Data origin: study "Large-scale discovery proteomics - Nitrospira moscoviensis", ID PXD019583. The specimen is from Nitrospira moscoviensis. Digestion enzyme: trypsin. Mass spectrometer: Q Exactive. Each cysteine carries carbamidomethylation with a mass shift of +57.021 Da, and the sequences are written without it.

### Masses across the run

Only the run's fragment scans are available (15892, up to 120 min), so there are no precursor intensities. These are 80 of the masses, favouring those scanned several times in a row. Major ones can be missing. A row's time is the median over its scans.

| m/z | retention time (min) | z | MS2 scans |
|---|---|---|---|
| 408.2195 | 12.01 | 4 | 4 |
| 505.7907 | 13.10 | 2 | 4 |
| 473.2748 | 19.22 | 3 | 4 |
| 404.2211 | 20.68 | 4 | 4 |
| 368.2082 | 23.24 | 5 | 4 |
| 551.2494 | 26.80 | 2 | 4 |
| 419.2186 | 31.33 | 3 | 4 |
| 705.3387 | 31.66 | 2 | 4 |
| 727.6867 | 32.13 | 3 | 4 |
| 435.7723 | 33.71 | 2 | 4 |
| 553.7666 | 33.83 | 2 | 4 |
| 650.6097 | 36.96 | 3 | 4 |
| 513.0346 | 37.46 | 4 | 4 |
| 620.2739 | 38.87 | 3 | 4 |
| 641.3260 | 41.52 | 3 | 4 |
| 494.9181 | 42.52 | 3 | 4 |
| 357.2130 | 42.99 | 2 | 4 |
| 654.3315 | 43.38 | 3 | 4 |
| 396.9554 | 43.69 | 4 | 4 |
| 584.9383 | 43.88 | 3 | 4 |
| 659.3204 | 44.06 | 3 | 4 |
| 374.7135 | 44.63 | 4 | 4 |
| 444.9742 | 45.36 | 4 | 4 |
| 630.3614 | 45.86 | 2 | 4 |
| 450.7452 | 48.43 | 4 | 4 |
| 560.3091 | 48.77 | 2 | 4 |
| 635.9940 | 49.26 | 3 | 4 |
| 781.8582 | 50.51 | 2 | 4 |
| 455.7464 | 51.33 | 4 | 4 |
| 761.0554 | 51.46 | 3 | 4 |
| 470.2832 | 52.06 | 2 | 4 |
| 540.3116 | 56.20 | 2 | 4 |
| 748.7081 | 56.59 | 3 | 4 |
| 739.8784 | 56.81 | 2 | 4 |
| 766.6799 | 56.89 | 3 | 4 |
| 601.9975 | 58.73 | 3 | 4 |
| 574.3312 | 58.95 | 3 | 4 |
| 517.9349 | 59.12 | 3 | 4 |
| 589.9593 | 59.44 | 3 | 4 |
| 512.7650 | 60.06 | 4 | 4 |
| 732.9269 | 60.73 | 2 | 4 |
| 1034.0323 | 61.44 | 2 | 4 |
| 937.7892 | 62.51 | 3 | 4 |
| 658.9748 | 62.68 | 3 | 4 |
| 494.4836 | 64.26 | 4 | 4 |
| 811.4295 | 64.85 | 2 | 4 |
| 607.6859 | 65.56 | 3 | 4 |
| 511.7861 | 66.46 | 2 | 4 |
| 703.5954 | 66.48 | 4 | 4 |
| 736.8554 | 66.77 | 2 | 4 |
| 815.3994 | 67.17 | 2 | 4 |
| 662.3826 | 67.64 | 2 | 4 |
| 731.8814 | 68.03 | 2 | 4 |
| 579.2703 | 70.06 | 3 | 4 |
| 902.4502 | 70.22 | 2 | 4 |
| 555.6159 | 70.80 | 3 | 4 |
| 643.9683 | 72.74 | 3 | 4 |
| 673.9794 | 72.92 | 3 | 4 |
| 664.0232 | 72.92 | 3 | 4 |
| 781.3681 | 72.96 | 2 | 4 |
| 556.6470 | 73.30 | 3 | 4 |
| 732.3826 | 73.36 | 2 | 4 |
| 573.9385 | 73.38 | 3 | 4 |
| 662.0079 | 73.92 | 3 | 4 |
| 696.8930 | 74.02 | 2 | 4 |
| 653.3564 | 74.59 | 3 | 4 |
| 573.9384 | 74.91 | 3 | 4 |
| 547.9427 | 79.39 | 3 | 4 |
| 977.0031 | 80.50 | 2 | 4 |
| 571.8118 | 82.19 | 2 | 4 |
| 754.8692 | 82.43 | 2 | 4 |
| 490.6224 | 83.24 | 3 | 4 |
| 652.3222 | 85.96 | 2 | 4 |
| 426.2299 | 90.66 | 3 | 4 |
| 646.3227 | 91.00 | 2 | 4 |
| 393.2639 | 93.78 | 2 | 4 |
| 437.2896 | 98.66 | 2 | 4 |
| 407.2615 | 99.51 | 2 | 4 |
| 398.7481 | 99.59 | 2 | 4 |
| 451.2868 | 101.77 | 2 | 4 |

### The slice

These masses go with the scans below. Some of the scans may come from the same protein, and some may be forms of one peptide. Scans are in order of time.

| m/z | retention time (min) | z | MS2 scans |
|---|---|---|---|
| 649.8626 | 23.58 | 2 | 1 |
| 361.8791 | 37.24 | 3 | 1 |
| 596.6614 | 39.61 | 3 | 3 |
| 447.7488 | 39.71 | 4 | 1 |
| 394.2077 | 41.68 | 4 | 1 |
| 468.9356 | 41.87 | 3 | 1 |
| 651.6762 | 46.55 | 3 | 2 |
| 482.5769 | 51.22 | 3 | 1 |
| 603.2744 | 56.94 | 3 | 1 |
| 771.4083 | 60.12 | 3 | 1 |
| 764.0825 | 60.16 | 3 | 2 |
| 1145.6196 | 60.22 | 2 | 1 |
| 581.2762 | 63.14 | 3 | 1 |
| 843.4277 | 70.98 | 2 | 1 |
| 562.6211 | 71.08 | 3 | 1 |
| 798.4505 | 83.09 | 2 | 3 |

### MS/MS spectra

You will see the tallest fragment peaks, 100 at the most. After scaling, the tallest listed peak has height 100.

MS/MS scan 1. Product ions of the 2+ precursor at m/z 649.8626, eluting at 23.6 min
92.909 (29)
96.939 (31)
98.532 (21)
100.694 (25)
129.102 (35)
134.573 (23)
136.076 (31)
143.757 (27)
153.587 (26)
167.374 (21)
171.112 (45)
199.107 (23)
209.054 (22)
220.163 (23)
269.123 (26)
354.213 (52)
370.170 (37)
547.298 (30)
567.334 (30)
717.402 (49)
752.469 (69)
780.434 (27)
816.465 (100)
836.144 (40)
Peptide: TPGNIVAVRPM(ox)K
Probability correct: 90%
Protein: Cell shape-determining protein MreB (mreB, A0A0K2G8L5)
What each peak is: y4+ (547.30) | y6+ (717.40) | y7+ (816.47) | b2+ (199.11) | b4+ (370.17) | y1-H2O+ (129.10) | y7-CH4SO+ (752.47) | a2+ (171.11) | internal-PGN (269.12)

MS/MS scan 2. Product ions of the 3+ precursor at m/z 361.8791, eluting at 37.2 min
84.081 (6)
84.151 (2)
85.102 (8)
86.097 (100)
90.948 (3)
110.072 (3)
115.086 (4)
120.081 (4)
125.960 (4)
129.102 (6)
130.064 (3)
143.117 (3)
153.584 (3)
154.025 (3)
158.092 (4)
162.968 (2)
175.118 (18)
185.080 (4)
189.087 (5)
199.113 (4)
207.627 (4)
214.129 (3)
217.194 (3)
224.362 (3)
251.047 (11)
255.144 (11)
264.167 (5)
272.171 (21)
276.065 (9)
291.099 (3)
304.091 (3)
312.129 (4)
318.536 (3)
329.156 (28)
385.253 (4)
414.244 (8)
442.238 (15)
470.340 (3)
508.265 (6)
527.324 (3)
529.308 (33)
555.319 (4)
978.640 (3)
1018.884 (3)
Peptide: GRDLISGIPR
Probability correct: 99%
Protein: Cell shape-determining protein MreB (mreB, A0A0K2G8L5)
What each peak is: y1+ (175.12) | y2+ (272.17) | y3+ (385.25) | y5+ (529.31) | b2+ (214.13) | b3+ (329.16) | b4+ (442.24) | b5+ (555.32) | y1-NH3+ (158.09) | y2-NH3+ (255.14) | b3-NH3+ (312.13) | a4+ (414.24) | a5+ (527.32) | Imm-L/I (86.10)

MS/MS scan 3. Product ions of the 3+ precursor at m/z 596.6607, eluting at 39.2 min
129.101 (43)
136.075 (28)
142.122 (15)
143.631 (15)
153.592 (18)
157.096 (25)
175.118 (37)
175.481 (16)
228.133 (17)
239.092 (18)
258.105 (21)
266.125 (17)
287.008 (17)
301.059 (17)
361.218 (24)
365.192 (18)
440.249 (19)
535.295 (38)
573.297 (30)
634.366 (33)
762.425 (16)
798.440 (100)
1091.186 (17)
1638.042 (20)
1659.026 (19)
Peptide: HGAVLGVQEVPKPDVSR
Probability correct: 99%
Protein: UTP--glucose-1-phosphate uridylyltransferase (galU, A0A0K2GG59)
What each peak is: y1+ (175.12) | y3+ (361.22) | y5+ (573.30) | y7+ (798.44) | b3+ (266.13) | b4+ (365.19) | b6+ (535.30) | b7+ (634.37) | b8+ (762.43) | y8-H2O++ (440.25) | internal-GV-CO (129.10) | internal-GV (157.10) | internal-VQ (228.13) | internal-QE (258.11)

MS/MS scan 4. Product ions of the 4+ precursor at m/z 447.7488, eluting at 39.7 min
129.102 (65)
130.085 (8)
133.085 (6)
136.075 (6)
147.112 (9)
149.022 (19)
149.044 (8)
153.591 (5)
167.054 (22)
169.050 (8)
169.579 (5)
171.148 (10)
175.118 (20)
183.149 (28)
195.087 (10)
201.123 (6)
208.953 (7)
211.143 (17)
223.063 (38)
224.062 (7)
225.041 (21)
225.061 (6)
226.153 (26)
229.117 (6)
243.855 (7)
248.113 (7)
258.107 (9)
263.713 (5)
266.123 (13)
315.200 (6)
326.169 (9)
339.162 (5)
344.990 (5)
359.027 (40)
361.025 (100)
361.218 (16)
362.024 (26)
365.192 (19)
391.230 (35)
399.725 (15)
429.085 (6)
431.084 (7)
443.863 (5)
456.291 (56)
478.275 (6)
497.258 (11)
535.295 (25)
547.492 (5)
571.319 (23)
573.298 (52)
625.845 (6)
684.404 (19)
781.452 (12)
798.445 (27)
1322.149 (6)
Same neutral mass as scan 3, in a different charge state. Shared peaks include scan 3's b3+, b4+, b6+, y1+, y3+, y5+ and y7+.
Peptide: HGAVLGVQEVPKPDVSR
Probability correct: 99%
Protein: UTP--glucose-1-phosphate uridylyltransferase (galU, A0A0K2GG59)
What each peak is: y1+ (175.12) | y3+ (361.22) | y5+ (573.30) | y7+ (798.45) | y7++ (399.73) | b2+ (195.09) | b3+ (266.12) | b4+ (365.19) | b5+ (478.28) | b6+ (535.30) | b3-H2O+ (248.11) | internal-EVP (326.17)

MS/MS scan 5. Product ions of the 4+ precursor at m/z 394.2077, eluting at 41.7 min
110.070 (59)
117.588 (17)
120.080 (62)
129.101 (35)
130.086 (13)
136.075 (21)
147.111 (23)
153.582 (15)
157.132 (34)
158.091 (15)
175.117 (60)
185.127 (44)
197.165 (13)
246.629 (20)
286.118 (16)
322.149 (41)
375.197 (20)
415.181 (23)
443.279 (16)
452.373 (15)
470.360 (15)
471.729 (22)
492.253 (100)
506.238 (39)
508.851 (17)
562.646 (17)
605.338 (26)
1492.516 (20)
Peptide: KYNLLIGEHMAER
Probability correct: 99%
Protein: Cell shape-determining protein MreB (mreB, A0A0K2G8L5)
What each peak is: y1+ (175.12) | y3+ (375.20) | y4+ (506.24) | y5++ (322.15) | y7++ (415.18) | y8++ (471.73) | y1-NH3+ (158.09) | Imm-H (110.07) | Imm-Y (136.08)

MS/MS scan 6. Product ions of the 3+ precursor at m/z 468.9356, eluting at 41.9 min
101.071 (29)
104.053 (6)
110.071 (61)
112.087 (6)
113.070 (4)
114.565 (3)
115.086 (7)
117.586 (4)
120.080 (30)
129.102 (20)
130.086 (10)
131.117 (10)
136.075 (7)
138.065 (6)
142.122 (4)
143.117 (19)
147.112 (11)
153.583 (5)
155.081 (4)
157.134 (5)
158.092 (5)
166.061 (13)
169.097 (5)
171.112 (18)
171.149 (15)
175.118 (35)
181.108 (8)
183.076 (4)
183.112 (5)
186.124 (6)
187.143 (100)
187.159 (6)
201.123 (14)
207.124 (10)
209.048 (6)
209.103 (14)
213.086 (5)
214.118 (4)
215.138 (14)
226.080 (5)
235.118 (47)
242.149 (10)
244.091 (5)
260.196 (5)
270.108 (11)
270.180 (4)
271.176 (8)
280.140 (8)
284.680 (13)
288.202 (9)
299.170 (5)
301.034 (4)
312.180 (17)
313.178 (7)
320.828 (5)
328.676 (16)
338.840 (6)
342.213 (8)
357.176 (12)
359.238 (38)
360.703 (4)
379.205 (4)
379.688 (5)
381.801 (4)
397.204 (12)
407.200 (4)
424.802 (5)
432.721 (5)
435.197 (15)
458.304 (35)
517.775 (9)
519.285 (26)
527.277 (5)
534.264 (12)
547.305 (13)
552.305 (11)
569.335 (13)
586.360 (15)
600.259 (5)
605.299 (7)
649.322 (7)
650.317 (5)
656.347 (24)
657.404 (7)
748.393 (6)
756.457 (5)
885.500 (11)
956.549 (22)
Peptide: TLPHAEVAQVALR
Probability correct: 99%
Protein: Uncharacterized protein (NITMOv2_1626, A0A0K2GAS9)
What each peak is: y1+ (175.12) | y2+ (288.20) | y3+ (359.24) | y4+ (458.30) | y5+ (586.36) | y6+ (657.40) | y7+ (756.46) | y8+ (885.50) | y9+ (956.55) | y10++ (547.31) | b2+ (215.14) | b6+ (649.32) | b7+ (748.39) | y1-NH3+ (158.09) | y2-NH3+ (271.18) | y3-NH3+ (342.21) | y5-NH3+ (569.34) | a2+ (187.14) | internal-VAQ (299.17) | internal-PHAE (435.20) | internal-PHAEV (534.26) | internal-PHAEVA (605.30) | Imm-Q (101.07) | Imm-H (110.07) | Imm-R-NH3 (112.09)

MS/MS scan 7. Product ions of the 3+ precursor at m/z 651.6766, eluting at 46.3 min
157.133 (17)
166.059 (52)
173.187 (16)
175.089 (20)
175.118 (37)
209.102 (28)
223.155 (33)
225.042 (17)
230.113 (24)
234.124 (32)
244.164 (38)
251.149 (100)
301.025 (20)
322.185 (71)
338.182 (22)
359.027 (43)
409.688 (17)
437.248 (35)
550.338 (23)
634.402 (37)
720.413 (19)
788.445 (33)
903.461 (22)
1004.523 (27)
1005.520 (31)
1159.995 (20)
Peptide: IHAIEGVTQTDTHLVYR
Probability correct: 99%
Protein: Putative Transcriptional regulator, AsnC family (Modular protein) (NITMOv2_1166, A0A0K2GAG5)
What each peak is: y1+ (175.12) | y2+ (338.18) | y3+ (437.25) | y4+ (550.34) | y6+ (788.45) | y7+ (903.46) | y8+ (1004.52) | b2+ (251.15) | b3+ (322.19) | b7+ (720.41) | a2+ (223.16) | internal-HA (209.10) | internal-TQ (230.11) | y8+ 13C (1005.52)

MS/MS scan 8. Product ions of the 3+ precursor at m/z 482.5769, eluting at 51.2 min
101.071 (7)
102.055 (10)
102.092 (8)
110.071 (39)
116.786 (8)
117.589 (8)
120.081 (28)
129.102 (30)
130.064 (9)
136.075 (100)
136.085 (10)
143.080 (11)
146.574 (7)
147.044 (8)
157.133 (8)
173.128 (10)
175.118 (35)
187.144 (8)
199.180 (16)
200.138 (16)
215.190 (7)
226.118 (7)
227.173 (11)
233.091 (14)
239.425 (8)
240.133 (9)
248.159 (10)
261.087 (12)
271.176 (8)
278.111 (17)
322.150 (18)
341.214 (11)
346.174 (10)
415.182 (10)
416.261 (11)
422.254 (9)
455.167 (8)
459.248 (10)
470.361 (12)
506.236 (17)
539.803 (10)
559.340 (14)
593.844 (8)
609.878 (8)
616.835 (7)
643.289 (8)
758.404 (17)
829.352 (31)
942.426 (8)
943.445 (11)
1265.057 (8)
Compared with scan 5, the neutral mass is about 128.09 Da lighter. Shared peaks include that scan's y1+, y4+, y5++ and y7++.
Peptide: YNLLIGEHMAER
Probability correct: 90%
Protein: Cell shape-determining protein MreB (mreB, A0A0K2G8L5)
What each peak is: y1+ (175.12) | y4+ (506.24) | y5+ (643.29) | y5++ (322.15) | y7+ (829.35) | y7++ (415.18) | y8+ (942.43) | b2+ (278.11) | b2-NH3+ (261.09) | internal-NLL (341.21) | internal-GEHM (455.17) | Imm-E (102.06) | Imm-H (110.07) | Imm-Y (136.08)

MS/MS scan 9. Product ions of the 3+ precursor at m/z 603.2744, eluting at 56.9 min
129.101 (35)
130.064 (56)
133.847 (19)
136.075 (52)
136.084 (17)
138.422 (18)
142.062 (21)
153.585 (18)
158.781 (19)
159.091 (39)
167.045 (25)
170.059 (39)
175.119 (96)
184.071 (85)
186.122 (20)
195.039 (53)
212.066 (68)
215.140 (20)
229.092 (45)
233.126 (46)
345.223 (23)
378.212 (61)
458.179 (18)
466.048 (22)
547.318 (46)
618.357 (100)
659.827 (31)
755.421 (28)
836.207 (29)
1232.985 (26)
Peptide: unidentified

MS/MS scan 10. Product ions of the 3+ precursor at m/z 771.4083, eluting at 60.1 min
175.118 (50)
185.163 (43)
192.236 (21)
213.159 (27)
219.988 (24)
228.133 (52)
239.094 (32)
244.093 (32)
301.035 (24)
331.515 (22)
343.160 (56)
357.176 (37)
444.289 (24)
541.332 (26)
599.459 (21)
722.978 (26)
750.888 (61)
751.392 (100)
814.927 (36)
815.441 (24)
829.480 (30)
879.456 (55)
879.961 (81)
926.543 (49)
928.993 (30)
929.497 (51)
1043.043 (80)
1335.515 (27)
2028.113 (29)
Peptide: VQDLVEKPSPAEAPSNLAVIGR with a sodium ion in place of a proton (+21.982 Da); the site is not settled
Probability correct: 40%
Also possible: other 60%
Protein: UTP--glucose-1-phosphate uridylyltransferase (galU, A0A0K2GG59), if the peptide is right
What each peak is: y1+ (175.12) | y4+ (444.29) | y8+ (829.48) | y9+ (926.54) | y15++ (750.89) | y16++ (814.93) | y17++ (879.46) | y18++ (928.99) | y20++ (1043.04) | b2+ (228.13) | b3+ (343.16) | internal-LV-CO (185.16) | internal-LV (213.16) | internal-QD (244.09) | internal-QDL (357.18) | y15++ 13C (751.39) | y17++ 13C (879.96) | y18++ 13C (929.50)

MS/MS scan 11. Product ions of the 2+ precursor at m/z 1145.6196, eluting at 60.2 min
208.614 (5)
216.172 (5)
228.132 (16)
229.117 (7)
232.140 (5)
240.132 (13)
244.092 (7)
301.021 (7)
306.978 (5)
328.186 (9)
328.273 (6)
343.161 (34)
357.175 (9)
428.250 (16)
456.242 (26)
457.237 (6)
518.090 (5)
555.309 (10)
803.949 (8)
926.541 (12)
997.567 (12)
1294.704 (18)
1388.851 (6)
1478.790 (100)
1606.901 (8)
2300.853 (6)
Peptide: VQDLVEKPSPAEAPSNLAVIGR
Probability correct: 90%
Protein: UTP--glucose-1-phosphate uridylyltransferase (galU, A0A0K2GG59)
What each peak is: y2+ (232.14) | y9+ (926.54) | y10+ (997.57) | y13+ (1294.70) | y15+ (1478.79) | y16+ (1606.90) | y16++ (803.95) | b2+ (228.13) | b3+ (343.16) | b4+ (456.24) | b5+ (555.31) | a4+ (428.25) | internal-DL (229.12) | internal-QD (244.09) | internal-DLV (328.19) | internal-QDL (357.18)

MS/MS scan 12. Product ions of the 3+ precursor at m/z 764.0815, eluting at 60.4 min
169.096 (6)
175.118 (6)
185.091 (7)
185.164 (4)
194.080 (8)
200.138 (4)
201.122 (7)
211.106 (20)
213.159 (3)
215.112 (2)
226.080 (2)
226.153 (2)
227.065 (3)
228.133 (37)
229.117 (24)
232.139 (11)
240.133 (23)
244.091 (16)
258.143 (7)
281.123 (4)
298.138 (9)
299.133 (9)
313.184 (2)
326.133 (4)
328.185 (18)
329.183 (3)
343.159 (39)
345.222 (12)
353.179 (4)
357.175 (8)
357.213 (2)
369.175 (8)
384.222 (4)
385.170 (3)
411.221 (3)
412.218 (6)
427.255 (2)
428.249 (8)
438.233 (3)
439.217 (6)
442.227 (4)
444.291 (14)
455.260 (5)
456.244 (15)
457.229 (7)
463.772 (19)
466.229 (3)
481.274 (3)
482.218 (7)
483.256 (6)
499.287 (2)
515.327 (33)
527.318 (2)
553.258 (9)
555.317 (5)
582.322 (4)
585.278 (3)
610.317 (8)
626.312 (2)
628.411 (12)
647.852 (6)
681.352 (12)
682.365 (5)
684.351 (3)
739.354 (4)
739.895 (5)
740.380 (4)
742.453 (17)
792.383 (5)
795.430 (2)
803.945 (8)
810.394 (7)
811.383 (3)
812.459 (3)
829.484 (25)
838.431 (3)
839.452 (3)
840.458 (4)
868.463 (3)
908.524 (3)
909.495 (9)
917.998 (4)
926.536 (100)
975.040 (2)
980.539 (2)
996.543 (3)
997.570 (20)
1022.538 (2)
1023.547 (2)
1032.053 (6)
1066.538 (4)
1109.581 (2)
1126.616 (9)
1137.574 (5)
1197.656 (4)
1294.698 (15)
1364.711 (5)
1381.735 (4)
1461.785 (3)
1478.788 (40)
The same neutral mass as scan 11, in a different charge state and at about the same time. Recurring here: that scan's b3+, b4+, y2+, y9+, y10+, y13+, y15+ and y16++.
Peptide: VQDLVEKPSPAEAPSNLAVIGR
Probability correct: 99%
Protein: UTP--glucose-1-phosphate uridylyltransferase (galU, A0A0K2GG59)
What each peak is: y1+ (175.12) | y2+ (232.14) | y3+ (345.22) | y4+ (444.29) | y5+ (515.33) | y6+ (628.41) | y7+ (742.45) | y8+ (829.48) | y9+ (926.54) | y9++ (463.77) | y10+ (997.57) | y10++ (499.29) | y11+ (1126.62) | y12+ (1197.66) | y13+ (1294.70) | y13++ (647.85) | y14+ (1381.74) | y15+ (1478.79) | y15++ (739.90) | y16++ (803.95) | y17++ (868.46) | y18++ (918.00) | y20++ (1032.05) | b2+ (228.13) | b3+ (343.16) | b4+ (456.24) | b6+ (684.35) | b8+ (909.50) | b13+ (1364.71) | y2-NH3+ (215.11) | y9-H2O+ (908.52) | y10-NH3+ (980.54) | y11-NH3+ (1109.58) | y14-H2O++ (682.37) | y20-NH3++ (1023.55) | b2-NH3+ (211.11) | b3-NH3+ (326.13) | b4-H2O+ (438.23) | b4-NH3+ (439.22) | a2+ (200.14) | a4+ (428.25) | internal-PA (169.10) | internal-PS (185.09) | internal-LV-CO (185.16) | internal-DL-CO (201.12) | internal-LV (213.16) | internal-KP (226.15) | internal-DL (229.12) | internal-EK-H2O (240.13) | internal-QD (244.09) | internal-EK (258.14) | internal-PSN-H2O (281.12) | internal-PAE (298.14) | internal-PSN (299.13) | internal-KPS (313.18) | internal-DLV (328.19) | internal-PSPA (353.18) | internal-QDL (357.18) | internal-VEK (357.21) | internal-PAEA (369.18) | internal-SPAE (385.17) | internal-PSNL (412.22) | internal-EKPS (442.23) | internal-DLVE (457.23) | internal-PAEAP (466.23) | internal-PSPAE (482.22) | internal-PSNLA (483.26) | internal-PSPAEA (553.26) | internal-PSNLAV (582.32)

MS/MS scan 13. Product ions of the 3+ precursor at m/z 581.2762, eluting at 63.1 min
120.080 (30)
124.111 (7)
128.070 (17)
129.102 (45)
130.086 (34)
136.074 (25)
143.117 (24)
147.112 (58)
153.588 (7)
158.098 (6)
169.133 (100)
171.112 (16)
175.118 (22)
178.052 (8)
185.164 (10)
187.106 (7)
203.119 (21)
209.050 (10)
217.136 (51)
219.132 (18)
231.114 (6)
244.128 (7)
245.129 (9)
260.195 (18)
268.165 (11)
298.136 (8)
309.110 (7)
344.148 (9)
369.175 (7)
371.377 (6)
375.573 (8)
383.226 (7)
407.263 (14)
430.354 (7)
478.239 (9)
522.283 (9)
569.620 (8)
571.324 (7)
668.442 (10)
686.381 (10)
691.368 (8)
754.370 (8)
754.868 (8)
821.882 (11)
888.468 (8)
Peptide: VAGDRMDEAIM(ox)NYIK
Probability correct: 65%
Also possible: VAGDRM(ox)DEAIMNYIK 25%
The peaks do not settle the modification site.
Protein: Cell shape-determining protein MreB (mreB, A0A0K2G8L5)
What each peak is (best match): y1+ (147.11) | y2+ (260.20) | y14++ (821.88) | b2+ (171.11) | y1-H2O+ (129.10) | y1-NH3+ (130.09) | a2+ (143.12) | Imm-Y (136.07)

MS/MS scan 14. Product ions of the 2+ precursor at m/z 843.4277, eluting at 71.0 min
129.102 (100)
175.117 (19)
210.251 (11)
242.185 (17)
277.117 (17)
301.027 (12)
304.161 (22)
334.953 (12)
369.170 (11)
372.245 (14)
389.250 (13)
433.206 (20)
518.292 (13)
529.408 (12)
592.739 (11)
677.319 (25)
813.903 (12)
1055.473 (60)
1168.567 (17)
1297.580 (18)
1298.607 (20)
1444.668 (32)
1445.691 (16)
Peptide: IKFEIGSAYPFEER
Probability correct: 99%
Protein: Cell shape-determining protein MreB (mreB, A0A0K2G8L5)
What each peak is: y1+ (175.12) | y2+ (304.16) | y3+ (433.21) | y5+ (677.32) | y9+ (1055.47) | y10+ (1168.57) | y11+ (1297.58) | y12+ (1444.67) | b2+ (242.19) | b3+ (389.25) | b4+ (518.29) | internal-FE (277.12)

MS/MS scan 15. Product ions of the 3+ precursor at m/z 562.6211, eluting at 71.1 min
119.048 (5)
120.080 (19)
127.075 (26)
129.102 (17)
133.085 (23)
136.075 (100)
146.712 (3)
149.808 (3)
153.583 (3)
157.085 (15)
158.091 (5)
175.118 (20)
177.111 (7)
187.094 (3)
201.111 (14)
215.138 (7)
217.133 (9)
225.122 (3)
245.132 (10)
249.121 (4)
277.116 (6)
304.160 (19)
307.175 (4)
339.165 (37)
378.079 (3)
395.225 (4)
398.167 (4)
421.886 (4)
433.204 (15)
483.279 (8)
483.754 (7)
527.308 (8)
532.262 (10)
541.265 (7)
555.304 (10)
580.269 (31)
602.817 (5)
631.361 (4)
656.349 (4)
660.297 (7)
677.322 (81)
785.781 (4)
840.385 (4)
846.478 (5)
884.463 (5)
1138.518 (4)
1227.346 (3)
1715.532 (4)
Same neutral mass as scan 14, at another charge and at about the same time. Recurring here: scan 14's y1+, y2+, y3+ and y5+.
Peptide: IKFEIGSAYPFEER
Probability correct: 90%
Protein: Cell shape-determining protein MreB (mreB, A0A0K2G8L5)
What each peak is: y1+ (175.12) | y2+ (304.16) | y3+ (433.20) | y4+ (580.27) | y5+ (677.32) | y5++ (339.17) | y6+ (840.39) | y1-NH3+ (158.09) | y5-NH3+ (660.30) | internal-FE-CO (249.12) | internal-FE (277.12) | Imm-F (120.08) | Imm-Y (136.08)

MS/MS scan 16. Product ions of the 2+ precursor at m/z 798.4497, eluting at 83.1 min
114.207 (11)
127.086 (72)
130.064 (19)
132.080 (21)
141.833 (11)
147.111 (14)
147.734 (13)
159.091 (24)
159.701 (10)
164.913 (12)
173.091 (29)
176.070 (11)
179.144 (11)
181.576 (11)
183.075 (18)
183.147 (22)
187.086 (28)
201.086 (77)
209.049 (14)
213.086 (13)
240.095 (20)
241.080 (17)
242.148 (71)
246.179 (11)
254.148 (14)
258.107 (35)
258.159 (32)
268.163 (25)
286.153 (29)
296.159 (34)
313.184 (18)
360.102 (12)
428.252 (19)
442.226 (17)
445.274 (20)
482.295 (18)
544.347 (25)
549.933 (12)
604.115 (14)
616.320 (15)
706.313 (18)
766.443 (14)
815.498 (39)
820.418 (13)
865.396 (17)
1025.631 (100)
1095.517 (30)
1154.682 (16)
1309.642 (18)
Peptide: EALQEPIGTIVNAIK
Probability correct: 99%
Protein: Cell shape-determining protein MreB (mreB, A0A0K2G8L5)
What each peak is: y1+ (147.11) | y4+ (445.27) | y5+ (544.35) | y8+ (815.50) | y10+ (1025.63) | y11+ (1154.68) | b2+ (201.09) | b4+ (442.23) | y4-NH3+ (428.25) | b2-H2O+ (183.08) | b3-H2O+ (296.16) | b8-H2O+ (820.42) | a2+ (173.09) | internal-PIG (268.16) | internal-ALQ (313.18) | internal-PIGTI (482.30)

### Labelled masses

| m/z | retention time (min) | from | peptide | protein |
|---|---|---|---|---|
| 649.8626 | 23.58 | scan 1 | TPGNIVAVRPM(ox)K | mreB |
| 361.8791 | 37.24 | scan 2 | GRDLISGIPR | mreB |
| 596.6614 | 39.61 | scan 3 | HGAVLGVQEVPKPDVSR | galU |
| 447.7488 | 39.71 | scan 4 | HGAVLGVQEVPKPDVSR | galU |
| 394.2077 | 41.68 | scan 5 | KYNLLIGEHMAER | mreB |
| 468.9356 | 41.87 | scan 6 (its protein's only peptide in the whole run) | TLPHAEVAQVALR | Uncharacterized protein (A0A0K2GAS9) (rests on one peptide) |
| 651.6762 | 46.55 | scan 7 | IHAIEGVTQTDTHLVYR | Putative Transcriptional regulator, AsnC family (Modular protein) (A0A0K2GAG5) |
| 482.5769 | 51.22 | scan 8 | YNLLIGEHMAER | mreB |
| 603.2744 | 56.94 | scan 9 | no label | - |
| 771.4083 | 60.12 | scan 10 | VQDLVEKPSPAEAPSNLAVIGR plus a sodium ion in place of a proton (+21.982 Da), site not determined (only a guess) | galU, if the peptide is right |
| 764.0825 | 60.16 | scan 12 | VQDLVEKPSPAEAPSNLAVIGR | galU |
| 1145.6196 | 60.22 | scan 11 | VQDLVEKPSPAEAPSNLAVIGR | galU |
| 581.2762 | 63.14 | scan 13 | VAGDRMDEAIM(ox)NYIK (site uncertain) | mreB |
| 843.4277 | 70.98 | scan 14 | IKFEIGSAYPFEER | mreB |
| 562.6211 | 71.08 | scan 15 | IKFEIGSAYPFEER | mreB |
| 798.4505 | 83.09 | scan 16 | EALQEPIGTIVNAIK | mreB |

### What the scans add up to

- Scans 1, 2, 5, 8, 13, 14, 15 and 16: 7 peptides of Cell shape-determining protein MreB (mreB, A0A0K2G8L5). These scans cover residues 64-75, 186-200, 202-228, 235-244 and 255-269 of its 349 residues.
- Scans 3, 4, 11 and 12: 2 peptides of UTP--glucose-1-phosphate uridylyltransferase (galU, A0A0K2GG59). These scans cover residues 154-170 and 186-207 of its 297 residues. Scan 10 may belong here too.